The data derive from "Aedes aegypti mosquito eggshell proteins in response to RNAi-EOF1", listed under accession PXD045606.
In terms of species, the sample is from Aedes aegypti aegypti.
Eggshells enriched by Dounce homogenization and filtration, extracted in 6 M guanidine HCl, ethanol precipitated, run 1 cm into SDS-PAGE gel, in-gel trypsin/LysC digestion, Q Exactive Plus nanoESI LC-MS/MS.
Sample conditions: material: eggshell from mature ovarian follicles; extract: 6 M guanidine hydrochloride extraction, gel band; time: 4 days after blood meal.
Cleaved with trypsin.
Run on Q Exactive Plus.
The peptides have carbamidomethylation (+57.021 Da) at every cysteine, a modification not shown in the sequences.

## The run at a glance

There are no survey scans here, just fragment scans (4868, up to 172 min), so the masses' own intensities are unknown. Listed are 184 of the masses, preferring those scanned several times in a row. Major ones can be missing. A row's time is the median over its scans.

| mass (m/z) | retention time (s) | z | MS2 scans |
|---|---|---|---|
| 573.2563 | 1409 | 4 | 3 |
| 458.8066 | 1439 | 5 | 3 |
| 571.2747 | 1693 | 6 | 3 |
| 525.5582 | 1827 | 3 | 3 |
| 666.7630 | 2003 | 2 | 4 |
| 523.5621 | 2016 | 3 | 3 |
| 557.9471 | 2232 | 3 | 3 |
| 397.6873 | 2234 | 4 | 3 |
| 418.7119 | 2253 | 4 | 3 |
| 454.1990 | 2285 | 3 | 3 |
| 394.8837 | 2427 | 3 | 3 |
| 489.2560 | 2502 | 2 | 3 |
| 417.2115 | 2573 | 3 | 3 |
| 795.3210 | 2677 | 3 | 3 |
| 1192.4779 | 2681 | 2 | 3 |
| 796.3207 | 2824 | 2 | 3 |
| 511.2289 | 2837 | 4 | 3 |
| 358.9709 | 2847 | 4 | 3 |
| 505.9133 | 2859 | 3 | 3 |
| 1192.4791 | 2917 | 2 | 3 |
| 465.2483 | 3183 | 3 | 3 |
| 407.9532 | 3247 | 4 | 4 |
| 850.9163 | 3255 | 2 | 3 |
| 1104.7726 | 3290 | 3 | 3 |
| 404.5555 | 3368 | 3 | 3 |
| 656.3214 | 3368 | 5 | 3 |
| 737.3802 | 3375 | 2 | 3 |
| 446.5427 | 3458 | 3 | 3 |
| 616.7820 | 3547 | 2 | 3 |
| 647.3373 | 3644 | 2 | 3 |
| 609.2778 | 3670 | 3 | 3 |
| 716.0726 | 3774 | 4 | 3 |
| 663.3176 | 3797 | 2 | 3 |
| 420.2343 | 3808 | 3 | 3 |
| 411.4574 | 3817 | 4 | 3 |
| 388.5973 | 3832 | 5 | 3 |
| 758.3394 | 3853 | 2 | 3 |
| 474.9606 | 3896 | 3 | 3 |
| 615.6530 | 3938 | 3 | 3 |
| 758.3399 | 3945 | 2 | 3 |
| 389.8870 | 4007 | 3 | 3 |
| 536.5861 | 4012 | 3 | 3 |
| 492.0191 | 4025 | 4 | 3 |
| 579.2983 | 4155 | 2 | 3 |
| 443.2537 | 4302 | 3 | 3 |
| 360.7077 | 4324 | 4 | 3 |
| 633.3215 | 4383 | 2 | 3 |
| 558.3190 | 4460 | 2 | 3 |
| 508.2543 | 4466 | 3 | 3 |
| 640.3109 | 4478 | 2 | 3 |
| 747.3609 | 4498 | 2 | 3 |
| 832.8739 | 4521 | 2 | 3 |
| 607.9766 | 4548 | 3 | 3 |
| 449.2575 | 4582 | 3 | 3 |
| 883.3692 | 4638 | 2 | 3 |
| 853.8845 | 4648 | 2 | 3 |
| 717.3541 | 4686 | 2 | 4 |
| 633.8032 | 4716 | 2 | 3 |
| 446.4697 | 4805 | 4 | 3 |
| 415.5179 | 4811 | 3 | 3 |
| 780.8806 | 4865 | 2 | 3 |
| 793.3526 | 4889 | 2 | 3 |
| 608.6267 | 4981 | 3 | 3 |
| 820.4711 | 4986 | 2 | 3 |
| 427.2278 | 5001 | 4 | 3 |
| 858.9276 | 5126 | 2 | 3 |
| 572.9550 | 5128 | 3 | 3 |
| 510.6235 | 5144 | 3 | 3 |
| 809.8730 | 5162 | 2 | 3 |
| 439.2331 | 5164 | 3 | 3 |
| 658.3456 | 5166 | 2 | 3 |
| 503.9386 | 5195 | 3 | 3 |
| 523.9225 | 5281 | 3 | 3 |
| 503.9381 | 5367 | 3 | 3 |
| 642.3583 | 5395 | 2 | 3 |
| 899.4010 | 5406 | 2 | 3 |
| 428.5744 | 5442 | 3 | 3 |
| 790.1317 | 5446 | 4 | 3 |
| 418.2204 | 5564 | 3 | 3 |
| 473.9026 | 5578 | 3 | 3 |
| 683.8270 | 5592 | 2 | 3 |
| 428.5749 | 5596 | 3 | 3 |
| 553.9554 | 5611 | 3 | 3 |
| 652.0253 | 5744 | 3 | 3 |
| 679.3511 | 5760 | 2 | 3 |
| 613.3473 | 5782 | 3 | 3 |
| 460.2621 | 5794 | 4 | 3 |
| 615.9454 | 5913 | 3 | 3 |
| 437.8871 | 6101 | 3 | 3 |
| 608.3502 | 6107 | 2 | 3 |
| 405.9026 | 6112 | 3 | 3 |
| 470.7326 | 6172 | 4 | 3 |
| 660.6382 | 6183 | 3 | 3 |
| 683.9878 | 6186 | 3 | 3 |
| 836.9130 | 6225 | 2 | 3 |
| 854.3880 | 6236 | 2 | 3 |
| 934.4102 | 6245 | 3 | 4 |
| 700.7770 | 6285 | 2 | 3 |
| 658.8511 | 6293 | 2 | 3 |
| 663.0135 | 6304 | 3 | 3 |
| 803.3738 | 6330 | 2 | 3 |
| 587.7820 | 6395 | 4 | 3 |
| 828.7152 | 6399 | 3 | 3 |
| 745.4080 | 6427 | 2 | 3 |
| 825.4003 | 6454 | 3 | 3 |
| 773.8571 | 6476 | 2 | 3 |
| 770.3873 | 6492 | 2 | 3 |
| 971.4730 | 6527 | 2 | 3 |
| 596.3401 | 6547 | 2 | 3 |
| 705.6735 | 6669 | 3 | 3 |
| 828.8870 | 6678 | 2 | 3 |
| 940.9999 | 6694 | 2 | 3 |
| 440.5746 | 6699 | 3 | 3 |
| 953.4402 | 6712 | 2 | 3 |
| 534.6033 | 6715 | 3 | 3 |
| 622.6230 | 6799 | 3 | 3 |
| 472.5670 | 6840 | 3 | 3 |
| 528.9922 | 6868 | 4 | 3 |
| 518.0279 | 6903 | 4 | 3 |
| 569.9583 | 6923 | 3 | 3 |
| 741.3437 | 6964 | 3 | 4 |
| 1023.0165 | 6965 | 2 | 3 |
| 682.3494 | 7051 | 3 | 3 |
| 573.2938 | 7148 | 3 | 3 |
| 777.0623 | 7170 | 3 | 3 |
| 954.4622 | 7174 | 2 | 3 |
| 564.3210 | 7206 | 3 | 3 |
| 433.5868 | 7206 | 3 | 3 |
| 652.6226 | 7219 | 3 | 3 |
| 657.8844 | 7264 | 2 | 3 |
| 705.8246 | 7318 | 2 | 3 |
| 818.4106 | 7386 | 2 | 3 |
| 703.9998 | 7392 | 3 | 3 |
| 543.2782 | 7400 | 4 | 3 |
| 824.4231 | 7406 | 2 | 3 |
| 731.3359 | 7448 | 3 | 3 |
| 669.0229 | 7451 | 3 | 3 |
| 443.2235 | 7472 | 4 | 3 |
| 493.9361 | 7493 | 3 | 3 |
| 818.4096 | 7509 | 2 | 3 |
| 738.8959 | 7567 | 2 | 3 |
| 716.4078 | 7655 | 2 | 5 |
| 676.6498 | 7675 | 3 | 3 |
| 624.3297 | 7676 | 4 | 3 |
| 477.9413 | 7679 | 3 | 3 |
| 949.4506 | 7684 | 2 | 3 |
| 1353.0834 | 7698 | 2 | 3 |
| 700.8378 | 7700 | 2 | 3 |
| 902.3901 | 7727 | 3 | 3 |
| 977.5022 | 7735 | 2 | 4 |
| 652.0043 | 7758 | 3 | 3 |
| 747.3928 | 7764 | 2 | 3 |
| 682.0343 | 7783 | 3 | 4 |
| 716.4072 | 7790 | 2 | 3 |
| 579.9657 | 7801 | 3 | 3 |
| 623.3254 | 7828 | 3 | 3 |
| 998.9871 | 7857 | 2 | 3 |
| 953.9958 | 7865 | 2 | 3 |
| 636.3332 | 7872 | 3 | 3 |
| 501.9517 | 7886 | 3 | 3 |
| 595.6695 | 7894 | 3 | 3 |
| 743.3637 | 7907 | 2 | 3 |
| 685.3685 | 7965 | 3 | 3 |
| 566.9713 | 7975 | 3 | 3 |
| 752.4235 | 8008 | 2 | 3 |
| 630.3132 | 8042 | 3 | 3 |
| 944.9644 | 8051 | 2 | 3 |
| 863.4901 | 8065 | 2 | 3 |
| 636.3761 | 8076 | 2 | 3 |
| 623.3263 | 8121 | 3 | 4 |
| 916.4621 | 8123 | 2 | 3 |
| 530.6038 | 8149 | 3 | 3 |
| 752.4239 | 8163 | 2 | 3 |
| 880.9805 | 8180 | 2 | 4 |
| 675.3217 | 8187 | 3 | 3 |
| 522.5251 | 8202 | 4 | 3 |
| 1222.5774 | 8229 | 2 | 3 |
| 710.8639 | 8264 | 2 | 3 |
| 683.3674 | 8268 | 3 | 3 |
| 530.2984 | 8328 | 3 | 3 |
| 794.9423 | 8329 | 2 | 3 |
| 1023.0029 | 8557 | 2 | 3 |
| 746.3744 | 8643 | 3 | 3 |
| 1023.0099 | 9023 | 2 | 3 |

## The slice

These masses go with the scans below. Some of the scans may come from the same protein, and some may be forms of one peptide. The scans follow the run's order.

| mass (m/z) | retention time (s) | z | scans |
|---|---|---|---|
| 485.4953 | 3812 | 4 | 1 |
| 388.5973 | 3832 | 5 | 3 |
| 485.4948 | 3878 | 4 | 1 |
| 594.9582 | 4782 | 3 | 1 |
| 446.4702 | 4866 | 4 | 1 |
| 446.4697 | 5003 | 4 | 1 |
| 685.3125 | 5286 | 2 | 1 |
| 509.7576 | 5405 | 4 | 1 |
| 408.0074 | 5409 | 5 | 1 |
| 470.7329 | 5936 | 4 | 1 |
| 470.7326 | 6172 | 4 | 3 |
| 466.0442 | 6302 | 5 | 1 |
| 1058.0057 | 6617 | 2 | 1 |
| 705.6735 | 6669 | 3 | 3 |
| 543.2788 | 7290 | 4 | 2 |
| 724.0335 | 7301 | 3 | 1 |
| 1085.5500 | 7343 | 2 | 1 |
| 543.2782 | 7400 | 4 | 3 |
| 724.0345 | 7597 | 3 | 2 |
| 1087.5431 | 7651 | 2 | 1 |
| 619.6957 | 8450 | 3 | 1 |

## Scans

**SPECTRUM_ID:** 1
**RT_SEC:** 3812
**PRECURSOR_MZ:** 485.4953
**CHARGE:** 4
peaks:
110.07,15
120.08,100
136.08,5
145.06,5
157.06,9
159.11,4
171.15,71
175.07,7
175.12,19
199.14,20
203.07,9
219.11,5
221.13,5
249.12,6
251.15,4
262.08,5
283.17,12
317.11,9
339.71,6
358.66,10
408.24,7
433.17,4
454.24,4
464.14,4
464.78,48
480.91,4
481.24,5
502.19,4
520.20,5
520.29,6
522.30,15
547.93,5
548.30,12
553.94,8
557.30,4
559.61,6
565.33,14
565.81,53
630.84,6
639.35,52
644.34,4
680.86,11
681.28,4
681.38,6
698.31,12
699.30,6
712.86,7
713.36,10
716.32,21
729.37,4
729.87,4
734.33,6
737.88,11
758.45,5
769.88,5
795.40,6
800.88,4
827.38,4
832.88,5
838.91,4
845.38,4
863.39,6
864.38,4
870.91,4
Assigned peaks: 175.12 = y1 | 565.33 = y4 | 283.17 = y4(2+) | 339.71 = y5(2+) | 408.24 = y6(2+) | 464.78 = y7(2+) | 522.30 = y8(2+) | 565.81 = y9(2+) | 639.35 = y10(2+) | 712.86 = y11(2+) | 769.88 = y12(2+) | 827.38 = y13(2+) | 870.91 = y14(2+) | 199.14 = b2 | 548.30 = y4-NH3 | 557.30 = y9-NH3(2+) | 630.84 = y10-NH3(2+) | 680.86 = y11-CH4SO(2+) | 737.88 = y12-CH4SO(2+) | 795.40 = y13-CH4SO(2+) | 838.91 = y14-CH4SO(2+) | 171.15 = a2 | 481.24 = precursor-NH3(4+) | 175.07 = int(SD-CO) | 203.07 = int(SD) | 251.15 = int(LH) | 262.08 = int(NM(ox)) | 317.11 = int(SDN) | 464.14 = int(SDNM(ox)) | 110.07 = immonium H | 120.08 = immonium F | 713.36 = y11(2+)+i
First choice: VVSDNM(ox)FSDLHIPHRR
Assignment confidence: near certain

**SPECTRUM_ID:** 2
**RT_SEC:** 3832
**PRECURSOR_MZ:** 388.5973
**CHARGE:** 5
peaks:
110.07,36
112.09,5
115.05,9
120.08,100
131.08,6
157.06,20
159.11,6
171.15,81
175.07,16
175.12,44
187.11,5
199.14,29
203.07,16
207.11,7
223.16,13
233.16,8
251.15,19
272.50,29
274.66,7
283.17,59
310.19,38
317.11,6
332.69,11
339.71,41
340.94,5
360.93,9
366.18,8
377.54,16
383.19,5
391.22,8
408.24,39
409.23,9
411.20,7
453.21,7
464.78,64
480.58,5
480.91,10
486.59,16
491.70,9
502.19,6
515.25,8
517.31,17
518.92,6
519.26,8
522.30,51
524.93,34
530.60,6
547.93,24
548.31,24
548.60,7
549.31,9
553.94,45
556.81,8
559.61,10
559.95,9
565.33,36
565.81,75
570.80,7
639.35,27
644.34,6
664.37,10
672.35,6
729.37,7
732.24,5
Same neutral mass as scan 1, in a different charge state and at about the same time. The peaks in common include that scan's y4, y4(2+), y5(2+), y6(2+), y7(2+), y8(2+), y9(2+) and y10(2+).
Assigned peaks: 175.12 = y1 | 565.33 = y4 | 283.17 = y4(2+) | 339.71 = y5(2+) | 408.24 = y6(2+) | 272.50 = y6(3+) | 464.78 = y7(2+) | 310.19 = y7(3+) | 522.30 = y8(2+) | 565.81 = y9(2+) | 377.54 = y9(3+) | 639.35 = y10(2+) | 199.14 = b2 | 515.25 = b5 | 274.66 = y4-NH3(2+) | 556.81 = y9-H2O(2+) | 383.19 = b4-H2O | 171.15 = a2 | 159.11 = int(VS-CO) | 175.07 = int(SD-CO) | 187.11 = int(VS) | 203.07 = int(SD) | 223.16 = int(LH-CO) | 251.15 = int(LH) | 317.11 = int(SDN) | 366.18 = int(DLH) | 391.22 = int(PHR) | 453.21 = int(SDLH) | 110.07 = immonium H | 112.09 = immonium R-NH3 | 120.08 = immonium F
First choice: VVSDNM(ox)FSDLHIPHRR
Assignment confidence: near certain

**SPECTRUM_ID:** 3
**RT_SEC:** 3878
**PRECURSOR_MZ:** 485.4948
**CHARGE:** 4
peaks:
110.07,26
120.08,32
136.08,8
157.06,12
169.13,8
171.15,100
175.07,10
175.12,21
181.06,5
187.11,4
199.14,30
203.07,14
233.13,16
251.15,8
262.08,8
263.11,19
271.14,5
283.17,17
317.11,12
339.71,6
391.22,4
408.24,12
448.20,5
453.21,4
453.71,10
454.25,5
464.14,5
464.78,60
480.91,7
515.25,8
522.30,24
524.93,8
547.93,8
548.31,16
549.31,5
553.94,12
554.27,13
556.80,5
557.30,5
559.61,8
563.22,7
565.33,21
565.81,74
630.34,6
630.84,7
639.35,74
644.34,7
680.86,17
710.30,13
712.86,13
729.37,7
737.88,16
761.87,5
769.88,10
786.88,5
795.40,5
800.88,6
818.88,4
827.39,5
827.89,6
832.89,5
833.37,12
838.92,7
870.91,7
Same neutral mass as scan 2, in a different charge state. Recurring here: scan 2's y4, y4(2+), y5(2+), y6(2+), y7(2+), y8(2+), y9(2+) and y10(2+).
Assigned peaks: 175.12 = y1 | 565.33 = y4 | 283.17 = y4(2+) | 339.71 = y5(2+) | 408.24 = y6(2+) | 464.78 = y7(2+) | 522.30 = y8(2+) | 565.81 = y9(2+) | 639.35 = y10(2+) | 712.86 = y11(2+) | 769.88 = y12(2+) | 827.39 = y13(2+) | 870.91 = y14(2+) | 199.14 = b2 | 515.25 = b5 | 556.80 = y9-H2O(2+) | 630.34 = y10-H2O(2+) | 630.84 = y10-NH3(2+) | 680.86 = y11-CH4SO(2+) | 737.88 = y12-CH4SO(2+) | 795.40 = y13-CH4SO(2+) | 818.88 = y13-NH3(2+) | 838.92 = y14-CH4SO(2+) | 171.15 = a2 | 175.07 = int(SD-CO) | 187.11 = int(VS) | 203.07 = int(SD) | 251.15 = int(LH) | 262.08 = int(NM(ox)) | 317.11 = int(SDN) | 391.22 = int(PHR) | 453.21 = int(SDLH) | 464.14 = int(SDNM(ox)) | 110.07 = immonium H | 120.08 = immonium F | 557.30 = y9-H2O(2+)+i | 827.89 = y13(2+)+i
First choice: VVSDNM(ox)FSDLHIPHRR
Assignment confidence: near certain

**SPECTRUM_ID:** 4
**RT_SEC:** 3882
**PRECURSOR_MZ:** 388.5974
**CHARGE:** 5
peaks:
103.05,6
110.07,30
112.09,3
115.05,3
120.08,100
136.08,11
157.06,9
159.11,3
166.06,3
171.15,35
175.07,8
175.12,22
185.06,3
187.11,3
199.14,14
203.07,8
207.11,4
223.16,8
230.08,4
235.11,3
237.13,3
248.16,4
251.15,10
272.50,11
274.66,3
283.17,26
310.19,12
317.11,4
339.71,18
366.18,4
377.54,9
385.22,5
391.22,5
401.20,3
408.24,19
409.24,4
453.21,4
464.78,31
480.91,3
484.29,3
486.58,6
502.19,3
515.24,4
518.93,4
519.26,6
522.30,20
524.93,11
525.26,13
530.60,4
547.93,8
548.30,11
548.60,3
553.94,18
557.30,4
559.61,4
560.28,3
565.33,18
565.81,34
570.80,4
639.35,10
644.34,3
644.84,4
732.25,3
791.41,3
The same precursor as scan 2. Recurring here: that scan's y6(2+), y6(3+), y7(2+), y7(3+), y8(2+), y9(2+), y9(3+) and y10(2+).
Assigned peaks: 175.12 = y1 | 565.33 = y4 | 283.17 = y4(2+) | 339.71 = y5(2+) | 408.24 = y6(2+) | 272.50 = y6(3+) | 464.78 = y7(2+) | 310.19 = y7(3+) | 522.30 = y8(2+) | 565.81 = y9(2+) | 377.54 = y9(3+) | 639.35 = y10(2+) | 199.14 = b2 | 401.20 = b4 | 515.24 = b5 | 548.30 = y4-NH3 | 274.66 = y4-NH3(2+) | 557.30 = y9-NH3(2+) | 171.15 = a2 | 159.11 = int(VS-CO) | 175.07 = int(SD-CO) | 185.06 = int(SD-H2O) | 187.11 = int(VS) | 203.07 = int(SD) | 207.11 = int(FS-CO) | 223.16 = int(LH-CO) | 230.08 = int(DN) | 235.11 = int(FS) | 251.15 = int(LH) | 317.11 = int(SDN) | 366.18 = int(DLH) | 391.22 = int(PHR) | 453.21 = int(SDLH) | 110.07 = immonium H | 112.09 = immonium R-NH3 | 120.08 = immonium F
First choice: VVSDNM(ox)FSDLHIPHRR
Assignment confidence: near certain

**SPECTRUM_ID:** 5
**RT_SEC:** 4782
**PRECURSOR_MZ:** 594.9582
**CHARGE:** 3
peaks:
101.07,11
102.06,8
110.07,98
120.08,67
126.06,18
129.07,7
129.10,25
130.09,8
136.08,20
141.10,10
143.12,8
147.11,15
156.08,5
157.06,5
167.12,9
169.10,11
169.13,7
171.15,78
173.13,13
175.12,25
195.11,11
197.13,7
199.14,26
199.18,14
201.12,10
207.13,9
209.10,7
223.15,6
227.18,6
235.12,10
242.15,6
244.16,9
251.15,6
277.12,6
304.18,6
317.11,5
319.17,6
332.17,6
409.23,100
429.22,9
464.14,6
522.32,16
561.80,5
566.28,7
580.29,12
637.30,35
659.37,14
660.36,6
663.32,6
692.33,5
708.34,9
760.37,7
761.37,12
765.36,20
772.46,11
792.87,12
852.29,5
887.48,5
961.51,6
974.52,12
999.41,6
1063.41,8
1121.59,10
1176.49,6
Compared with scan 3, the neutral mass is about 156.10 Da lighter. Recurring here: that scan's b2 and y1. Moved by the same mass, divided by the ion's charge: scan 3's y4 to 409.23 (y3 here), y14(2+) to 792.87 (y13(2+) here).
Assigned peaks: 175.12 = y1 | 409.23 = y3 | 522.32 = y4 | 659.37 = y5 | 772.46 = y6 | 887.48 = y7 | 974.52 = y8 | 1121.59 = y9 | 792.87 = y13(2+) | 199.14 = b2 | 171.15 = a2 | 223.15 = int(LH-CO) | 235.12 = int(PH) | 251.15 = int(LH) | 317.11 = int(SDN) | 464.14 = int(SDNM(ox)) | 110.07 = immonium H | 120.08 = immonium F
First choice: VVSDNM(ox)FSDLHIPHR
Assignment confidence: near certain

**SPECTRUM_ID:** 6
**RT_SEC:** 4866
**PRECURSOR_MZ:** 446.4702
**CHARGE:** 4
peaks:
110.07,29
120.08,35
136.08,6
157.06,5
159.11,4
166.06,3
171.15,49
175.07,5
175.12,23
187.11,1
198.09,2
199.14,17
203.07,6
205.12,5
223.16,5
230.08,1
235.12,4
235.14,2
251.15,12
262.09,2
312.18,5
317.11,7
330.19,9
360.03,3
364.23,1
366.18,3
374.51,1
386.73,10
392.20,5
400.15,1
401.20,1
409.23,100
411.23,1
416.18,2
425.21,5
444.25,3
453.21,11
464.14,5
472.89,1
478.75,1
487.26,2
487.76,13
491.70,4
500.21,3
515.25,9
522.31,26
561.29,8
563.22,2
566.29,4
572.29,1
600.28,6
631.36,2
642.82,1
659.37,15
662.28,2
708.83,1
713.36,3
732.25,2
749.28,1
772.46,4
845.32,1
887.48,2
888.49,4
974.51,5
The same neutral mass as scan 5, in a different charge state. The peaks in common include that scan's b2, y1, y3, y4, y5, y6, y7 and y8.
Assigned peaks: 175.12 = y1 | 312.18 = y2 | 409.23 = y3 | 205.12 = y3(2+) | 522.31 = y4 | 659.37 = y5 | 330.19 = y5(2+) | 772.46 = y6 | 386.73 = y6(2+) | 887.48 = y7 | 444.25 = y7(2+) | 974.51 = y8 | 487.76 = y8(2+) | 561.29 = y9(2+) | 199.14 = b2 | 401.20 = b4 | 515.25 = b5 | 662.28 = b6 | 392.20 = y3-NH3 | 478.75 = y8-H2O(2+) | 171.15 = a2 | 159.11 = int(VS-CO) | 175.07 = int(SD-CO) | 187.11 = int(VS) | 203.07 = int(SD) | 223.16 = int(LH-CO) | 230.08 = int(DN) | 235.12 = int(PH) | 251.15 = int(LH) | 262.09 = int(NM(ox)) | 317.11 = int(SDN) | 364.23 = int(LHI) | 366.18 = int(DLH) | 416.18 = int(VSDN) | 453.21 = int(SDLH) | 464.14 = int(SDNM(ox)) | 110.07 = immonium H | 120.08 = immonium F
First choice: VVSDNM(ox)FSDLHIPHR
Assignment confidence: near certain

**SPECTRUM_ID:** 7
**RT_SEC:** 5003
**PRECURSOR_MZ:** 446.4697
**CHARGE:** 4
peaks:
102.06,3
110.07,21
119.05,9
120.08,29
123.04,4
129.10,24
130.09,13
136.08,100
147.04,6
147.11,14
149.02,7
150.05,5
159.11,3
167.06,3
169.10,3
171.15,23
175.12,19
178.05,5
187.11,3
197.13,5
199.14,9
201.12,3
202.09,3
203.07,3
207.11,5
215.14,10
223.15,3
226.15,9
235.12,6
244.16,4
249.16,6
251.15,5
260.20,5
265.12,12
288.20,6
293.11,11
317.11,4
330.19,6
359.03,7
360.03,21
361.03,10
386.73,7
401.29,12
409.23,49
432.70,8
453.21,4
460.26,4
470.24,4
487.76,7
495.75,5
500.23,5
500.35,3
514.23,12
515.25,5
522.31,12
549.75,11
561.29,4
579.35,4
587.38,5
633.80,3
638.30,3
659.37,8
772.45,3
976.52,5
Same precursor as scan 6, but 2 min later. Shared peaks include scan 6's y3, y4, y5, y5(2+), y6, y6(2+), y8(2+) and y9(2+).
Assigned peaks: 175.12 = y1 | 409.23 = y3 | 522.31 = y4 | 659.37 = y5 | 330.19 = y5(2+) | 772.45 = y6 | 386.73 = y6(2+) | 487.76 = y8(2+) | 561.29 = y9(2+) | 199.14 = b2 | 515.25 = b5 | 171.15 = a2 | 317.11 = int(SDN) | 453.21 = int(SDLH) | 110.07 = immonium H | 120.08 = immonium F
First choice: VVSDNM(ox)FSDLHIPHR
Assignment confidence: near certain

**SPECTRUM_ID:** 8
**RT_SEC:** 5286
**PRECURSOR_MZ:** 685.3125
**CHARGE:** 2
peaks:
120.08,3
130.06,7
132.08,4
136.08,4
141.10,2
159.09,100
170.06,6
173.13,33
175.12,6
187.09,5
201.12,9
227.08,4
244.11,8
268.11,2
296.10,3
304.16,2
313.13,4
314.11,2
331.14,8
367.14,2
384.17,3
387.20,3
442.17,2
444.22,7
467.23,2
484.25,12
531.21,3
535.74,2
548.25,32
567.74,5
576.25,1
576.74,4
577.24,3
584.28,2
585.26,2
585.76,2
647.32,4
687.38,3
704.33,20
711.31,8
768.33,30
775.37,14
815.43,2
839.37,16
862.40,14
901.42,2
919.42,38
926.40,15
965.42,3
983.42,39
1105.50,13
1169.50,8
Assigned peaks: 175.12 = y1 | 304.16 = y2 | 548.25 = y4 | 711.31 = y5 | 768.33 = y6 | 839.37 = y7 | 926.40 = y8 | 983.42 = y9 | 1169.50 = y10 | 201.12 = b2 | 387.20 = b3 | 444.22 = b4 | 919.42 = b9 | 484.25 = y4-CH4SO | 647.32 = y5-CH4SO | 704.33 = y6-CH4SO | 775.37 = y7-CH4SO | 862.40 = y8-CH4SO | 965.42 = y9-H2O | 1105.50 = y10-CH4SO | 576.25 = y10-H2O(2+) | 576.74 = y10-NH3(2+) | 584.28 = b6-H2O | 901.42 = b9-H2O | 173.13 = a2 | 244.11 = int(WG) | 313.13 = int(WGS-H2O) | 331.14 = int(WGS) | 136.08 = immonium Y | 159.09 = immonium W
First choice: SLWGSAGYPM(ox)ER
Assignment confidence: near certain

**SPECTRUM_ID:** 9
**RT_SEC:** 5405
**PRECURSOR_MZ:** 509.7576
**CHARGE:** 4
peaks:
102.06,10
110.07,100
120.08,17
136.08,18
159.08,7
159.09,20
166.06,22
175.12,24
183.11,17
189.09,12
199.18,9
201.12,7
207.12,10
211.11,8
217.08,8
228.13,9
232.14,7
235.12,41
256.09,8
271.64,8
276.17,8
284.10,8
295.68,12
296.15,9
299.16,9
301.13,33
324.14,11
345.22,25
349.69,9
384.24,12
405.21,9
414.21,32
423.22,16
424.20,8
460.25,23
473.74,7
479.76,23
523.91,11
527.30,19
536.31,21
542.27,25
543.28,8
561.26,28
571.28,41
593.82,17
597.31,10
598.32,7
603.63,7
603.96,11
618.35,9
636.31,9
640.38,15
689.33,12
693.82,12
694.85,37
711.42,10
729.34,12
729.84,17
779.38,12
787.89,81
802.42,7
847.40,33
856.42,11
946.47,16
Assigned peaks: 175.12 = y1 | 349.69 = y5(2+) | 423.22 = y6(2+) | 479.76 = y7(2+) | 536.31 = y8(2+) | 593.82 = y9(2+) | 694.85 = y11(2+) | 787.89 = y12(2+) | 856.42 = y13(2+) | 571.28 = y13(3+) | 603.63 = y14(3+) | 228.13 = b2 | 414.21 = y6-H2O(2+) | 527.30 = y8-H2O(2+) | 779.38 = y12-NH3(2+) | 847.40 = y13-H2O(2+) | 211.11 = b2-NH3 | 729.84 = b12-NH3(2+) | 207.12 = int(PH-CO) | 235.12 = int(PH) | 296.15 = int(HW-CO) | 324.14 = int(HW) | 102.06 = immonium E | 110.07 = immonium H | 120.08 = immonium F | 159.09 = immonium W | 603.96 = y14(3+)+i
First choice: INPHWSDDILFHETRR
Assignment confidence: near certain
Probably mixed in: YHLLLATGSEADSTHVSYHDIGR (5+, m/z 509.25): 232.14 = y2 | 301.13 = b2 | 345.22 = y3 | 460.25 = y4 | 597.31 = y5 | 640.38 = b5 | 711.42 = b6 | 946.47 = y8

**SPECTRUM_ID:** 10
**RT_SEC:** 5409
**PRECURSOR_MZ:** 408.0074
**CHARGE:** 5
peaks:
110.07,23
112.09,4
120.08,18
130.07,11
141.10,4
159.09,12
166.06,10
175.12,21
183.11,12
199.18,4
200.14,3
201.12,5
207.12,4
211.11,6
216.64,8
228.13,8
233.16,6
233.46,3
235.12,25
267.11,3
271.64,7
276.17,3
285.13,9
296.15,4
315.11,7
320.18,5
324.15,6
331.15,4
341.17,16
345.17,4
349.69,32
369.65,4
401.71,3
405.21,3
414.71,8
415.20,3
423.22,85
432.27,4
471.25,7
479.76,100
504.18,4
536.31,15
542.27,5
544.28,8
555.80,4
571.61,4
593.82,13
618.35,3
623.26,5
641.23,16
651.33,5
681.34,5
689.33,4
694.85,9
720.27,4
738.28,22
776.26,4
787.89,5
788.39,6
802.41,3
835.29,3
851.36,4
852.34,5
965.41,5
The same neutral mass as scan 9, in a different charge state and at about the same time. Shared peaks include that scan's y1, y5(2+), y6(2+), y7(2+), y8(2+), y9(2+), y11(2+) and y12(2+).
Assigned peaks: 175.12 = y1 | 432.27 = y3 | 216.64 = y3(2+) | 349.69 = y5(2+) | 233.46 = y5(3+) | 423.22 = y6(2+) | 479.76 = y7(2+) | 320.18 = y7(3+) | 536.31 = y8(2+) | 593.82 = y9(2+) | 651.33 = y10(2+) | 694.85 = y11(2+) | 787.89 = y12(2+) | 228.13 = b2 | 965.41 = b8 | 544.28 = y4-NH3 | 681.34 = y5-NH3 | 341.17 = y5-NH3(2+) | 414.71 = y6-NH3(2+) | 471.25 = y7-NH3(2+) | 211.11 = b2-NH3 | 200.14 = a2 | 207.12 = int(PH-CO) | 235.12 = int(PH) | 267.11 = int(HE) | 285.13 = int(FH) | 296.15 = int(HW-CO) | 324.15 = int(HW) | 504.18 = int(WSDD) | 738.28 = int(PHWSDD) | 110.07 = immonium H | 112.09 = immonium R-NH3 | 120.08 = immonium F | 159.09 = immonium W | 788.39 = y12(2+)+i
First choice: INPHWSDDILFHETRR
Assignment confidence: near certain

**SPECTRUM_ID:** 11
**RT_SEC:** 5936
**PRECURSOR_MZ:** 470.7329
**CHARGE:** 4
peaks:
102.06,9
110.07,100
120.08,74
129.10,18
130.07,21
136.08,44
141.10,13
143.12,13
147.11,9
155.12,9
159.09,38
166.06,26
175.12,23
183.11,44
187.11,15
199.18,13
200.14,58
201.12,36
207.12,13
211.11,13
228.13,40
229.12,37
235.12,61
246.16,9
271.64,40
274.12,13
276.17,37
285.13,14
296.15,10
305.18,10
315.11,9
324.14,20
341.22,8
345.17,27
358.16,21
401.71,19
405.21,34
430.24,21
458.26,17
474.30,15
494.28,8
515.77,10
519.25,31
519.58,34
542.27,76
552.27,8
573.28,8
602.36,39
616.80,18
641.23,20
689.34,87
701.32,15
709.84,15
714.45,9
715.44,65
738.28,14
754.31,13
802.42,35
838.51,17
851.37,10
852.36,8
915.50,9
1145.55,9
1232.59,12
Compared with scan 10, this peptide measures about 156.10 Da lighter. The peaks in common include that scan's b2 and y1. Shifted by that mass, divided by the ion's charge: that scan's y3 to 276.17 (y2 here), y5(2+) to 271.64 (y4(2+) here), y6(2+) to 345.17 (y5(2+) here), y7(2+) to 401.71 (y6(2+) here), y8(2+) to 458.26 (y7(2+) here).
Assigned peaks: 175.12 = y1 | 276.17 = y2 | 405.21 = y3 | 542.27 = y4 | 271.64 = y4(2+) | 689.34 = y5 | 345.17 = y5(2+) | 802.42 = y6 | 401.71 = y6(2+) | 915.50 = y7 | 458.26 = y7(2+) | 515.77 = y8(2+) | 1145.55 = y9 | 573.28 = y9(2+) | 1232.59 = y10 | 616.80 = y10(2+) | 709.84 = y11(2+) | 519.25 = y12(3+) | 228.13 = b2 | 701.32 = y11-NH3(2+) | 211.11 = b2-NH3 | 200.14 = a2 | 201.12 = int(DI-CO) | 207.12 = int(PH-CO) | 229.12 = int(DI) | 235.12 = int(PH) | 274.12 = int(WS) | 285.13 = int(FH) | 296.15 = int(HW-CO) | 324.14 = int(HW) | 738.28 = int(PHWSDD) | 102.06 = immonium E | 110.07 = immonium H | 120.08 = immonium F | 159.09 = immonium W | 519.58 = y12(3+)+i
First choice: INPHWSDDILFHETR
Assignment confidence: near certain

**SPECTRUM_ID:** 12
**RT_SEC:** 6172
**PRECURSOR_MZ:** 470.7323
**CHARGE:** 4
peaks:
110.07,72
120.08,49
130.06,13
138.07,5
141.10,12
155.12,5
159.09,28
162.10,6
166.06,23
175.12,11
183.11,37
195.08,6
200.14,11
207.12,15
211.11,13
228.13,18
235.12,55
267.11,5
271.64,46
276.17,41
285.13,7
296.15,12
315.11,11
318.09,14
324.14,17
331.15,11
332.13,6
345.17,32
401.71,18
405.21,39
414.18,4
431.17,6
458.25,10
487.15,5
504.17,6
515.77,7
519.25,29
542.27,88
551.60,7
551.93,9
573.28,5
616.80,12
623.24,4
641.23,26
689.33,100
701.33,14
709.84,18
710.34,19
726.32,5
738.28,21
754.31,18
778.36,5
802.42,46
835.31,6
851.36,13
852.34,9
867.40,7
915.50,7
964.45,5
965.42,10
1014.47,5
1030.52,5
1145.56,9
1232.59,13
The same precursor as scan 11, but 4 min later. Shared peaks include scan 11's y7(2+), y8(2+), y9, y9(2+), y10, y10(2+), y11(2+) and y12(3+).
Assigned peaks: 175.12 = y1 | 276.17 = y2 | 405.21 = y3 | 542.27 = y4 | 271.64 = y4(2+) | 689.33 = y5 | 345.17 = y5(2+) | 802.42 = y6 | 401.71 = y6(2+) | 915.50 = y7 | 458.25 = y7(2+) | 1030.52 = y8 | 515.77 = y8(2+) | 1145.56 = y9 | 573.28 = y9(2+) | 1232.59 = y10 | 616.80 = y10(2+) | 709.84 = y11(2+) | 778.36 = y12(2+) | 519.25 = y12(3+) | 551.60 = y13(3+) | 228.13 = b2 | 965.42 = b8 | 701.33 = y11-NH3(2+) | 211.11 = b2-NH3 | 200.14 = a2 | 207.12 = int(PH-CO) | 235.12 = int(PH) | 267.11 = int(HE) | 285.13 = int(FH) | 296.15 = int(HW-CO) | 318.09 = int(SDD) | 324.14 = int(HW) | 414.18 = int(FHE) | 431.17 = int(SDDI) | 504.17 = int(WSDD) | 738.28 = int(PHWSDD) | 110.07 = immonium H | 120.08 = immonium F | 159.09 = immonium W | 551.93 = y13(3+)+i | 710.34 = y11(2+)+i
First choice: INPHWSDDILFHETR
Assignment confidence: near certain

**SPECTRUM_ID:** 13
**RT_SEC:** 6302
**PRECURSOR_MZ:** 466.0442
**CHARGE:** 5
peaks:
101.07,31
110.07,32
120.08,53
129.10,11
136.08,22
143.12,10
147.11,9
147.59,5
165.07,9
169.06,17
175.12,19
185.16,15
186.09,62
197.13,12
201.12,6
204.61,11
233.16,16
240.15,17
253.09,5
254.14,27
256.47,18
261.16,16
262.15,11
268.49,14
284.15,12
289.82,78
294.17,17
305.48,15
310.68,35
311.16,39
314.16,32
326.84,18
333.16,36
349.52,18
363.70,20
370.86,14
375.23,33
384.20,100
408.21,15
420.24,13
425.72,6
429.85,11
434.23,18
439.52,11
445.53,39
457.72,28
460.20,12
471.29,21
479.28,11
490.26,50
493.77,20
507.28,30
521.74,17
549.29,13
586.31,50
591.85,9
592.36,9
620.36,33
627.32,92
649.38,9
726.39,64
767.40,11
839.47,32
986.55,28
Assigned peaks: 175.12 = y1 | 262.15 = y2 | 375.23 = y3 | 490.26 = y4 | 627.32 = y5 | 314.16 = y5(2+) | 726.39 = y6 | 363.70 = y6(2+) | 839.47 = y7 | 420.24 = y7(2+) | 986.55 = y8 | 493.77 = y8(2+) | 586.31 = y10(2+) | 294.17 = b2 | 147.59 = b2(2+) | 408.21 = b3 | 204.61 = b3(2+) | 507.28 = b4 | 254.14 = b4(2+) | 620.36 = b5 | 310.68 = b5(2+) | 767.40 = b6 | 384.20 = b6(2+) | 256.47 = b6(3+) | 457.72 = b7(2+) | 305.48 = b7(3+) | 521.74 = b8(2+) | 549.29 = y9-NH3(2+) | 479.28 = a4 | 592.36 = a5 | 186.09 = int(GQ) | 201.12 = int(IS) | 233.16 = int(FL-CO) | 253.09 = int(HD) | 261.16 = int(FL) | 333.16 = int(GQF) | 101.07 = immonium Q | 110.07 = immonium H | 120.08 = immonium F
First choice: RHNVLM(ox)M(ox)QLGQFLVHDISR
Assignment confidence: near certain

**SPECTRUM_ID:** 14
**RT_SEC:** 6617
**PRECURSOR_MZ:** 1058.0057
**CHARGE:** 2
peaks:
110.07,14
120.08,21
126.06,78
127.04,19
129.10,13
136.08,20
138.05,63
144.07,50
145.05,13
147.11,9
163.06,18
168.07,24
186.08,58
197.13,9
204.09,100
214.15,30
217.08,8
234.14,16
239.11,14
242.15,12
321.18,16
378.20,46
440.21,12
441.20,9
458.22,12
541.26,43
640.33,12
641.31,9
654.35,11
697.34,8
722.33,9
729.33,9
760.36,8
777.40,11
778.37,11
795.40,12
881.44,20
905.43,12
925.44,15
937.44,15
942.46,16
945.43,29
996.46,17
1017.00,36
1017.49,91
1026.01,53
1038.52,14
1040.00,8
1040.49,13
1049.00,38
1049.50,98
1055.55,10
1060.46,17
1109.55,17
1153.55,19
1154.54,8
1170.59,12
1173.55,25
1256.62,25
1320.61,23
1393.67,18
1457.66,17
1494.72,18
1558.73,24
Assigned peaks: 147.11 = y1 | 234.14 = y2 | 321.18 = y3 | 378.20 = y4 | 541.26 = y5 | 654.35 = y6 | 945.43 = y9 | 1060.46 = y10 | 1173.55 = y11 | 1320.61 = y12 | 1457.66 = y13 | 729.33 = y13(2+) | 1558.73 = y14 | 937.44 = y17(2+) | 242.15 = b2 | 458.22 = b4 | 795.40 = b7 | 942.46 = b8 | 1055.55 = b9 | 1170.59 = b10 | 129.10 = y1-H2O | 881.44 = y9-CH4SO | 996.46 = y10-CH4SO | 1109.55 = y11-CH4SO | 1256.62 = y12-CH4SO | 1393.67 = y13-CH4SO | 697.34 = y13-CH4SO(2+) | 1494.72 = y14-CH4SO | 905.43 = y17-CH4SO(2+) | 440.21 = b4-H2O | 441.20 = b4-NH3 | 640.33 = b6-H2O | 641.31 = b6-NH3 | 777.40 = b7-H2O | 778.37 = b7-NH3 | 925.44 = b8-NH3 | 1038.52 = b9-NH3 | 1153.55 = b10-NH3 | 722.33 = b13-H2O(2+) | 214.15 = a2 | 1026.01 = precursor-CH4SO(2+) | 1049.00 = precursor-H2O(2+) | 1049.50 = precursor-NH3(2+) | 217.08 = int(SE) | 239.11 = int(TH) | 110.07 = immonium H | 120.08 = immonium F | 136.08 = immonium Y
First choice: QISEVTHFIDGSM(ox)IYGSSK
Assignment confidence: near certain

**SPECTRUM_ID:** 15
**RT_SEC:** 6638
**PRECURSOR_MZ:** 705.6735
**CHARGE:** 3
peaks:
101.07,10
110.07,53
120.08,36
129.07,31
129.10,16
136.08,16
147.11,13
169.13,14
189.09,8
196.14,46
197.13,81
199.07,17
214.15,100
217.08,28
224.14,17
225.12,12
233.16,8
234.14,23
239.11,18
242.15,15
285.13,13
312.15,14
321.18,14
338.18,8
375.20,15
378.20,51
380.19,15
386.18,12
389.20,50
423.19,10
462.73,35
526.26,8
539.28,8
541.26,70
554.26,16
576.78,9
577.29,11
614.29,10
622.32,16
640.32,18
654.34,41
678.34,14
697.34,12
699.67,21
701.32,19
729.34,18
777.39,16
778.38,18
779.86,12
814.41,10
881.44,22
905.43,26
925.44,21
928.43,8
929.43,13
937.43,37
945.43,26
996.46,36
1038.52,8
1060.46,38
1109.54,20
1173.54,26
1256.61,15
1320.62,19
The same neutral mass as scan 14, at another charge and at about the same time. Shared peaks include scan 14's y5, y6, y9, y10, y11, y12, y13(2+) and y17(2+).
Assigned peaks: 147.11 = y1 | 234.14 = y2 | 321.18 = y3 | 378.20 = y4 | 541.26 = y5 | 654.34 = y6 | 945.43 = y9 | 1060.46 = y10 | 1173.54 = y11 | 1320.62 = y12 | 729.34 = y13(2+) | 779.86 = y14(2+) | 937.43 = y17(2+) | 242.15 = b2 | 129.10 = y1-H2O | 881.44 = y9-CH4SO | 996.46 = y10-CH4SO | 1109.54 = y11-CH4SO | 1256.61 = y12-CH4SO | 697.34 = y13-CH4SO(2+) | 905.43 = y17-CH4SO(2+) | 928.43 = y17-H2O(2+) | 224.14 = b2-H2O | 225.12 = b2-NH3 | 312.15 = b3-NH3 | 539.28 = b5-H2O | 640.32 = b6-H2O | 777.39 = b7-H2O | 778.38 = b7-NH3 | 389.20 = b7-H2O(2+) | 925.44 = b8-NH3 | 462.73 = b8-H2O(2+) | 1038.52 = b9-NH3 | 576.78 = b10-H2O(2+) | 101.07 = a1 | 214.15 = a2 | 699.67 = precursor-H2O(3+) | 189.09 = int(SE-CO) | 199.07 = int(SE-H2O) | 217.08 = int(SE) | 239.11 = int(TH) | 285.13 = int(HF) | 338.18 = int(VTH) | 386.18 = int(THF) | 110.07 = immonium H | 120.08 = immonium F | 136.08 = immonium Y | 577.29 = b10-H2O(2+)+i
First choice: QISEVTHFIDGSM(ox)IYGSSK
Assignment confidence: near certain

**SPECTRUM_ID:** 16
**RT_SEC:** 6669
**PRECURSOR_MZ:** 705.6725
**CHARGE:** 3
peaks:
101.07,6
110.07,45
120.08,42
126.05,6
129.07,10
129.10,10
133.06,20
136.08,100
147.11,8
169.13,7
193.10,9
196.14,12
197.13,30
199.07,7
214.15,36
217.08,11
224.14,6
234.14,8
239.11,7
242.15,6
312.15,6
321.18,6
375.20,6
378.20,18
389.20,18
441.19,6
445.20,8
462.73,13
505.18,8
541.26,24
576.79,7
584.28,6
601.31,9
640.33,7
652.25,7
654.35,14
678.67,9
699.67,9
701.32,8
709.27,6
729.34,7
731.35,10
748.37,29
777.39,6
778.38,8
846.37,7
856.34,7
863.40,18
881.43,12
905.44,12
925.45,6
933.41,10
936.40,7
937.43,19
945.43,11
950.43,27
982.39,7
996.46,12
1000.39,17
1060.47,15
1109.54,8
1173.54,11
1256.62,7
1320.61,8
Same neutral mass as scan 14, in a different charge state. The peaks in common include that scan's y5, y6, y9, y10, y11, y12, y13(2+) and y17(2+).
Assigned peaks: 147.11 = y1 | 234.14 = y2 | 321.18 = y3 | 378.20 = y4 | 541.26 = y5 | 654.35 = y6 | 945.43 = y9 | 1060.47 = y10 | 1173.54 = y11 | 1320.61 = y12 | 729.34 = y13(2+) | 937.43 = y17(2+) | 242.15 = b2 | 129.10 = y1-H2O | 881.43 = y9-CH4SO | 996.46 = y10-CH4SO | 1109.54 = y11-CH4SO | 1256.62 = y12-CH4SO | 905.44 = y17-CH4SO(2+) | 224.14 = b2-H2O | 312.15 = b3-NH3 | 640.33 = b6-H2O | 777.39 = b7-H2O | 389.20 = b7-H2O(2+) | 925.45 = b8-NH3 | 462.73 = b8-H2O(2+) | 576.79 = b10-H2O(2+) | 101.07 = a1 | 214.15 = a2 | 699.67 = precursor-H2O(3+) | 199.07 = int(SE-H2O) | 217.08 = int(SE) | 239.11 = int(TH) | 110.07 = immonium H | 120.08 = immonium F | 136.08 = immonium Y
First choice: QISEVTHFIDGSM(ox)IYGSSK
Assignment confidence: near certain

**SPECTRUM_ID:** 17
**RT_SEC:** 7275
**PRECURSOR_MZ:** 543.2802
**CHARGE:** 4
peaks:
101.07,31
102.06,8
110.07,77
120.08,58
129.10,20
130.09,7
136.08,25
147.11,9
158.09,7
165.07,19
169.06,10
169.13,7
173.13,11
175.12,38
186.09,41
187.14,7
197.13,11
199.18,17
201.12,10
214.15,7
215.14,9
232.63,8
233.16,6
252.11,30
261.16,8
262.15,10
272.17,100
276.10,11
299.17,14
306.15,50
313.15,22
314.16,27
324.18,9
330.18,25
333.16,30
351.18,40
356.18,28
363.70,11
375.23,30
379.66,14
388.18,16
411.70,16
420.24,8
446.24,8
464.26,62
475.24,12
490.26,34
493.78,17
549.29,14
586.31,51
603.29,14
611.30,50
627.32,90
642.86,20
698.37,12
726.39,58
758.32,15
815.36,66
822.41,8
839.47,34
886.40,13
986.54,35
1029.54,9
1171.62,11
Against scan 13, the neutral mass is about 156.09 Da lighter. Shared peaks include that scan's y5(2+), y6, y6(2+), y7, y7(2+), y8, y8(2+) and y10(2+). Moved by the same mass, divided by the ion's charge: that scan's b3 to 252.11 (b2 here), b4 to 351.18 (b3 here), b5 to 464.26 (b4 here), b5(2+) to 232.63 (b4(2+) here), b6 to 611.30 (b5 here).
Assigned peaks: 175.12 = y1 | 262.15 = y2 | 375.23 = y3 | 490.26 = y4 | 627.32 = y5 | 314.16 = y5(2+) | 726.39 = y6 | 363.70 = y6(2+) | 839.47 = y7 | 420.24 = y7(2+) | 986.54 = y8 | 493.78 = y8(2+) | 1171.62 = y10 | 586.31 = y10(2+) | 642.86 = y11(2+) | 252.11 = b2 | 351.18 = b3 | 464.26 = b4 | 232.63 = b4(2+) | 611.30 = b5 | 306.15 = b5(2+) | 758.32 = b6 | 886.40 = b7 | 158.09 = y1-NH3 | 549.29 = y9-NH3(2+) | 698.37 = y12-NH3(2+) | 173.13 = int(IS-CO) | 186.09 = int(GQ) | 201.12 = int(IS) | 233.16 = int(FL-CO) | 261.16 = int(FL) | 276.10 = int(M(ox)Q) | 299.17 = int(QLG) | 333.16 = int(GQF) | 446.24 = int(LGQF) | 101.07 = immonium Q | 110.07 = immonium H | 120.08 = immonium F
First choice: HNVLM(ox)M(ox)QLGQFLVHDISR
Assignment confidence: very likely

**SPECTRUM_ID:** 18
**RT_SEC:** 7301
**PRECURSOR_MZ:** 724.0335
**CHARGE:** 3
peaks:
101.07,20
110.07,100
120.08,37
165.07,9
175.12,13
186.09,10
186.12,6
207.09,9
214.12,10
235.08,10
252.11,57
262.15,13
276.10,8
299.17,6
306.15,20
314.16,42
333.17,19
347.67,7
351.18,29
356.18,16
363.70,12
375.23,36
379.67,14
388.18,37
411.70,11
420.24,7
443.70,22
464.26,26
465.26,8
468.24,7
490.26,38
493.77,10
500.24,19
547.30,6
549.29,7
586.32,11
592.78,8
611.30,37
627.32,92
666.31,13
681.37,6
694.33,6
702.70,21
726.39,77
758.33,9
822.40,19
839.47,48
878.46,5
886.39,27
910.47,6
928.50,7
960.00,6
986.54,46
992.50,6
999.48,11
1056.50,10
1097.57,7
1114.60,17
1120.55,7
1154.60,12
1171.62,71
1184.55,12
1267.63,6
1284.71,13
Same neutral mass as scan 17, in a different charge state and at about the same time. Recurring here: scan 17's y6, y6(2+), y7, y7(2+), y8, y8(2+), y10 and y10(2+).
Assigned peaks: 175.12 = y1 | 262.15 = y2 | 375.23 = y3 | 490.26 = y4 | 627.32 = y5 | 314.16 = y5(2+) | 726.39 = y6 | 363.70 = y6(2+) | 839.47 = y7 | 420.24 = y7(2+) | 986.54 = y8 | 493.77 = y8(2+) | 1114.60 = y9 | 1171.62 = y10 | 586.32 = y10(2+) | 1284.71 = y11 | 910.47 = y15(2+) | 960.00 = y16(2+) | 252.11 = b2 | 351.18 = b3 | 464.26 = b4 | 611.30 = b5 | 306.15 = b5(2+) | 758.33 = b6 | 379.67 = b6(2+) | 886.39 = b7 | 443.70 = b7(2+) | 999.48 = b8 | 500.24 = b8(2+) | 1056.50 = b9 | 1184.55 = b10 | 592.78 = b10(2+) | 666.31 = b11(2+) | 1097.57 = y9-NH3 | 549.29 = y9-NH3(2+) | 1154.60 = y10-NH3 | 878.46 = y15-CH4SO(2+) | 235.08 = b2-NH3 | 333.17 = b3-H2O | 547.30 = b5-CH4SO | 694.33 = b6-CH4SO | 822.40 = b7-CH4SO | 992.50 = b9-CH4SO | 1120.55 = b10-CH4SO | 1267.63 = b11-CH4SO | 702.70 = precursor-CH4SO(3+) | 186.09 = int(GQ) | 186.12 = int(NV-CO) | 214.12 = int(NV) | 276.10 = int(M(ox)Q) | 299.17 = int(QLG) | 101.07 = immonium Q | 110.07 = immonium H | 120.08 = immonium F
First choice: HNVLM(ox)M(ox)QLGQFLVHDISR
Assignment confidence: near certain

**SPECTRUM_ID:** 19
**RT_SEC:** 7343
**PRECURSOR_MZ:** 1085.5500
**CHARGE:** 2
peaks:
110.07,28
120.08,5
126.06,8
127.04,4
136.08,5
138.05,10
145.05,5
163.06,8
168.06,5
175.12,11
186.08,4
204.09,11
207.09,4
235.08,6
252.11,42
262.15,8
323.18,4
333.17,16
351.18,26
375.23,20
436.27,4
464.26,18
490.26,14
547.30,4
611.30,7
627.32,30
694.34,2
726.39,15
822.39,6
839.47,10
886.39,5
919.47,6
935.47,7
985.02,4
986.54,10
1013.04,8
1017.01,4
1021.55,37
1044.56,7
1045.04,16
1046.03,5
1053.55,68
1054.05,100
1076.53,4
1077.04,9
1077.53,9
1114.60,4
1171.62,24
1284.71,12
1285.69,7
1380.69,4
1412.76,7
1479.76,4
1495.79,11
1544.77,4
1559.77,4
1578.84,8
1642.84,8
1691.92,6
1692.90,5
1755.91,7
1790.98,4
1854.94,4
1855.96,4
Same neutral mass as scan 17, at another charge. The peaks in common include that scan's y2, y3, y4, y5, y6, y7, y8 and y10.
Assigned peaks: 175.12 = y1 | 262.15 = y2 | 375.23 = y3 | 490.26 = y4 | 627.32 = y5 | 726.39 = y6 | 839.47 = y7 | 986.54 = y8 | 1114.60 = y9 | 1171.62 = y10 | 1284.71 = y11 | 1412.76 = y12 | 1017.01 = y17(2+) | 252.11 = b2 | 351.18 = b3 | 464.26 = b4 | 611.30 = b5 | 886.39 = b7 | 1642.84 = y14-CH4SO | 1755.91 = y15-CH4SO | 985.02 = y17-CH4SO(2+) | 235.08 = b2-NH3 | 333.17 = b3-H2O | 547.30 = b5-CH4SO | 694.34 = b6-CH4SO | 822.39 = b7-CH4SO | 935.47 = b8-CH4SO | 323.18 = a3 | 436.27 = a4 | 1053.55 = precursor-CH4SO(2+) | 1076.53 = precursor-H2O(2+) | 110.07 = immonium H | 120.08 = immonium F | 1054.05 = precursor-CH4SO(2+)+i | 1077.04 = precursor-H2O(2+)+i
First choice: HNVLM(ox)M(ox)QLGQFLVHDISR
Assignment confidence: near certain

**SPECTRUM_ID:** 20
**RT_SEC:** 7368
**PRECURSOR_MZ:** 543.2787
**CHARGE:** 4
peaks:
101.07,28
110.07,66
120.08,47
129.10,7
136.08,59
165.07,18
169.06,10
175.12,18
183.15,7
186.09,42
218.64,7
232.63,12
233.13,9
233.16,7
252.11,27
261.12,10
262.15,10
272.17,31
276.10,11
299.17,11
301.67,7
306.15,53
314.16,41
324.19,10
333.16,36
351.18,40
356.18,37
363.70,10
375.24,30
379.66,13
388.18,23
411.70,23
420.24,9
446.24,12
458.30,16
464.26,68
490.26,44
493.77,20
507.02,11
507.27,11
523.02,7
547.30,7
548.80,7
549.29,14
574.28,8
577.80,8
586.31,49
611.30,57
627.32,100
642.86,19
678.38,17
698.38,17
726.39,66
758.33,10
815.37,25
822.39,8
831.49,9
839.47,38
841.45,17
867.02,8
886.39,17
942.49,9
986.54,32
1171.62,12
The same neutral mass as scan 19, at another charge and at about the same time. Shared peaks include that scan's y2, y3, y4, y5, y6, y7, y8 and y10.
Assigned peaks: 175.12 = y1 | 262.15 = y2 | 375.24 = y3 | 490.26 = y4 | 627.32 = y5 | 314.16 = y5(2+) | 726.39 = y6 | 363.70 = y6(2+) | 839.47 = y7 | 420.24 = y7(2+) | 986.54 = y8 | 493.77 = y8(2+) | 1171.62 = y10 | 586.31 = y10(2+) | 642.86 = y11(2+) | 252.11 = b2 | 351.18 = b3 | 464.26 = b4 | 232.63 = b4(2+) | 611.30 = b5 | 306.15 = b5(2+) | 758.33 = b6 | 886.39 = b7 | 548.80 = y9-H2O(2+) | 549.29 = y9-NH3(2+) | 577.80 = y10-NH3(2+) | 698.38 = y12-NH3(2+) | 547.30 = b5-CH4SO | 186.09 = int(GQ) | 276.10 = int(M(ox)Q) | 299.17 = int(QLG) | 333.16 = int(GQF) | 446.24 = int(LGQF) | 101.07 = immonium Q | 110.07 = immonium H | 120.08 = immonium F
First choice: HNVLM(ox)M(ox)QLGQFLVHDISR
Assignment confidence: near certain

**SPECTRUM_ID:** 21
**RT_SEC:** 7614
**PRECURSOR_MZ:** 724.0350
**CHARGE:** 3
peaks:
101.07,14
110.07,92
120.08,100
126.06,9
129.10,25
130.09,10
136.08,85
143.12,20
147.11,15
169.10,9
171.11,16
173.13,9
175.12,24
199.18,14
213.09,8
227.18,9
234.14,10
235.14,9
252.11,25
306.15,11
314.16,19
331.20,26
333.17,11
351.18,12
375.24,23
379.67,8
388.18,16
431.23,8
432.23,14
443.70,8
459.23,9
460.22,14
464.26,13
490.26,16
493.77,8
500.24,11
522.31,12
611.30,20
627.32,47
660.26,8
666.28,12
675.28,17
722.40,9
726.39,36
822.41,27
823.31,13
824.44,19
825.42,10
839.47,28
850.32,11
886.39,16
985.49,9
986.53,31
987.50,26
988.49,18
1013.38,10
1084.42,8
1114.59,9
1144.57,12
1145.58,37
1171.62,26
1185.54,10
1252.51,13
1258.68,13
Same neutral mass as scan 19, in a different charge state, but 5 min later. Recurring here: that scan's y1, y3, y4, y5, y6, y7, y9 and y10.
Assigned peaks: 175.12 = y1 | 375.24 = y3 | 490.26 = y4 | 627.32 = y5 | 314.16 = y5(2+) | 726.39 = y6 | 839.47 = y7 | 493.77 = y8(2+) | 1114.59 = y9 | 1171.62 = y10 | 252.11 = b2 | 351.18 = b3 | 464.26 = b4 | 611.30 = b5 | 306.15 = b5(2+) | 379.67 = b6(2+) | 886.39 = b7 | 443.70 = b7(2+) | 500.24 = b8(2+) | 333.17 = b3-H2O | 143.12 = int(LG-CO) | 171.11 = int(LG) | 101.07 = immonium Q | 110.07 = immonium H | 120.08 = immonium F
First choice: HNVLM(ox)M(ox)QLGQFLVHDISR
Assignment confidence: near certain

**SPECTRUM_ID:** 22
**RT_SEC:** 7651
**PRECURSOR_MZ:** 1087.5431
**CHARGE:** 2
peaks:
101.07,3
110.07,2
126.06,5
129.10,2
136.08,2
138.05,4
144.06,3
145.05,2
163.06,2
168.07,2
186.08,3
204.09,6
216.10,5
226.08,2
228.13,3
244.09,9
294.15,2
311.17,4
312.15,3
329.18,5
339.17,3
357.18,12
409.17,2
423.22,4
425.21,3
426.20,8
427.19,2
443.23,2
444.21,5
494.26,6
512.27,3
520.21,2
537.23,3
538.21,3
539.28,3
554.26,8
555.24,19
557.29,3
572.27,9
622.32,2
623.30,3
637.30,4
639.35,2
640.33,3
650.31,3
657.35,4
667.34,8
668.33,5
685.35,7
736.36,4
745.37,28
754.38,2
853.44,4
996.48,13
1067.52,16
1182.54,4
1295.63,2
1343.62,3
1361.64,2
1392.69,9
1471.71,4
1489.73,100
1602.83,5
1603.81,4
Assigned peaks: 637.30 = y6 | 736.36 = y7 | 996.48 = y9 | 1067.52 = y10 | 1182.54 = y11 | 1295.63 = y12 | 1392.69 = y13 | 1489.73 = y14 | 745.37 = y14(2+) | 1602.83 = y15 | 216.10 = b2 | 329.18 = b3 | 443.23 = b4 | 572.27 = b5 | 685.35 = b6 | 129.10 = y1-H2O | 1471.71 = y14-H2O | 311.17 = b3-H2O | 312.15 = b3-NH3 | 425.21 = b4-H2O | 426.20 = b4-NH3 | 554.26 = b5-H2O | 555.24 = b5-NH3 | 667.34 = b6-H2O | 668.33 = b6-NH3 | 101.07 = a1 | 657.35 = a6 | 226.08 = int(NE-H2O) | 228.13 = int(LN) | 244.09 = int(NE) | 339.17 = int(LNE-H2O) | 357.18 = int(LNE) | 423.22 = int(PPLD) | 444.21 = int(SLNE) | 494.26 = int(PPLDA) | 136.08 = immonium Y
First choice: QSLNELPPLDAPYVCTSAAK
Assignment confidence: near certain

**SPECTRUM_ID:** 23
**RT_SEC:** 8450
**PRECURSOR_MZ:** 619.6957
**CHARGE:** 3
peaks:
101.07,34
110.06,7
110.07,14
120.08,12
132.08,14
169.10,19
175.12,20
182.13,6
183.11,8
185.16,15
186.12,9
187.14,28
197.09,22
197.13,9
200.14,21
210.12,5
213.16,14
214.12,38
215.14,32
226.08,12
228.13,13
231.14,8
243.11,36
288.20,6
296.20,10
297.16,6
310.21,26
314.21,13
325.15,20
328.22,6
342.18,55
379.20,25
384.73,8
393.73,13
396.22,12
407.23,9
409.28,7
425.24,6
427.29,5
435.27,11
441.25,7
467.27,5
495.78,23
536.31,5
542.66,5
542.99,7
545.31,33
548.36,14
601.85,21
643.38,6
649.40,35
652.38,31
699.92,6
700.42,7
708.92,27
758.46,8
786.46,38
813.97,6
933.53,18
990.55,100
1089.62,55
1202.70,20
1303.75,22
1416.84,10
Assigned peaks: 175.12 = y1 | 288.20 = y2 | 435.27 = y3 | 548.36 = y4 | 649.40 = y5 | 786.46 = y6 | 393.73 = y6(2+) | 933.53 = y7 | 467.27 = y7(2+) | 990.55 = y8 | 495.78 = y8(2+) | 1089.62 = y9 | 545.31 = y9(2+) | 1202.70 = y10 | 601.85 = y10(2+) | 1303.75 = y11 | 652.38 = y11(2+) | 1416.84 = y12 | 708.92 = y12(2+) | 758.46 = y13(2+) | 214.12 = b2 | 342.18 = b3 | 441.25 = b4 | 384.73 = y6-H2O(2+) | 536.31 = y9-H2O(2+) | 643.38 = y11-H2O(2+) | 699.92 = y12-H2O(2+) | 813.97 = y14-NH3(2+) | 197.09 = b2-NH3 | 325.15 = b3-NH3 | 186.12 = a2 | 185.16 = int(VL-CO) | 187.14 = int(LT-CO) | 197.13 = int(LT-H2O) | 200.14 = int(QV-CO) | 213.16 = int(VL) | 215.14 = int(LT) | 228.13 = int(QV) | 243.11 = int(NQ) | 296.20 = int(VLT-H2O) | 310.21 = int(LTL-H2O) | 314.21 = int(VLT) | 328.22 = int(LTL) | 427.29 = int(VLTL) | 101.07 = immonium Q | 110.07 = immonium H | 120.08 = immonium F | 700.42 = y12-H2O(2+)+i
First choice: VNQVLTLVGFHTLFLR
Assignment confidence: near certain

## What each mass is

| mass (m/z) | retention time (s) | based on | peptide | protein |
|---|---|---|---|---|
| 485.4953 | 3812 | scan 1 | VVSDNM(ox)FSDLHIPHRR | Uncharacterized protein (A0A6I8U8Z2) |
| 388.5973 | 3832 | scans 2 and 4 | VVSDNM(ox)FSDLHIPHRR | Uncharacterized protein (A0A6I8U8Z2) |
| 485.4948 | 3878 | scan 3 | VVSDNM(ox)FSDLHIPHRR | Uncharacterized protein (A0A6I8U8Z2) |
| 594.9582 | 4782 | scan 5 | VVSDNM(ox)FSDLHIPHR | Uncharacterized protein (A0A6I8U8Z2) |
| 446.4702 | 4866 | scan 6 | VVSDNM(ox)FSDLHIPHR | Uncharacterized protein (A0A6I8U8Z2) |
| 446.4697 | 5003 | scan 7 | VVSDNM(ox)FSDLHIPHR | Uncharacterized protein (A0A6I8U8Z2) |
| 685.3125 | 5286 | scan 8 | SLWGSAGYPM(ox)ER | Uncharacterized protein (A0A6I8U8Z2) |
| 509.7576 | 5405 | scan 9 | INPHWSDDILFHETRR | Uncharacterized protein (A0A6I8U8Z2) |
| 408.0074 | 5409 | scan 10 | INPHWSDDILFHETRR | Uncharacterized protein (A0A6I8U8Z2) |
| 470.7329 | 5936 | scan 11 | INPHWSDDILFHETR | Uncharacterized protein (A0A6I8U8Z2) |
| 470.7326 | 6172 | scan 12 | INPHWSDDILFHETR | Uncharacterized protein (A0A6I8U8Z2) |
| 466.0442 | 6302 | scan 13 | RHNVLM(ox)M(ox)QLGQFLVHDISR | Uncharacterized protein (A0A6I8U8Z2) |
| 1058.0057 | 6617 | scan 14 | QISEVTHFIDGSM(ox)IYGSSK | Uncharacterized protein (A0A6I8U8Z2) |
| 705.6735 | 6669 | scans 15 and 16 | QISEVTHFIDGSM(ox)IYGSSK | Uncharacterized protein (A0A6I8U8Z2) |
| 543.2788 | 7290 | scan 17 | HNVLM(ox)M(ox)QLGQFLVHDISR | Uncharacterized protein (A0A6I8U8Z2) |
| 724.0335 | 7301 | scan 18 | HNVLM(ox)M(ox)QLGQFLVHDISR | Uncharacterized protein (A0A6I8U8Z2) |
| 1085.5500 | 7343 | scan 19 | HNVLM(ox)M(ox)QLGQFLVHDISR | Uncharacterized protein (A0A6I8U8Z2) |
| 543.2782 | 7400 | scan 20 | HNVLM(ox)M(ox)QLGQFLVHDISR | Uncharacterized protein (A0A6I8U8Z2) |
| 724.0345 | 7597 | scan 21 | HNVLM(ox)M(ox)QLGQFLVHDISR | Uncharacterized protein (A0A6I8U8Z2) |
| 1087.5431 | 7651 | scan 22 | QSLNELPPLDAPYVCTSAAK | Uncharacterized protein (A0A6I8U8Z2) |
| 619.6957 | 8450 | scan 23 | VNQVLTLVGFHTLFLR | Uncharacterized protein (A0A6I8U8Z2) |

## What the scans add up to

- Scans 1, 2, 3, 4, 5, 6, 7, 8, 9, 10, 11, 12, 13, 14, 15, 16, 17, 18, 19, 20, 21, 22 and 23: 10 peptides of Uncharacterized protein (5564694, A0A6I8U8Z2). These scans cover residues 234-245, 273-306, 372-390, 411-430, 440-455 and 467-482 of its 778 residues.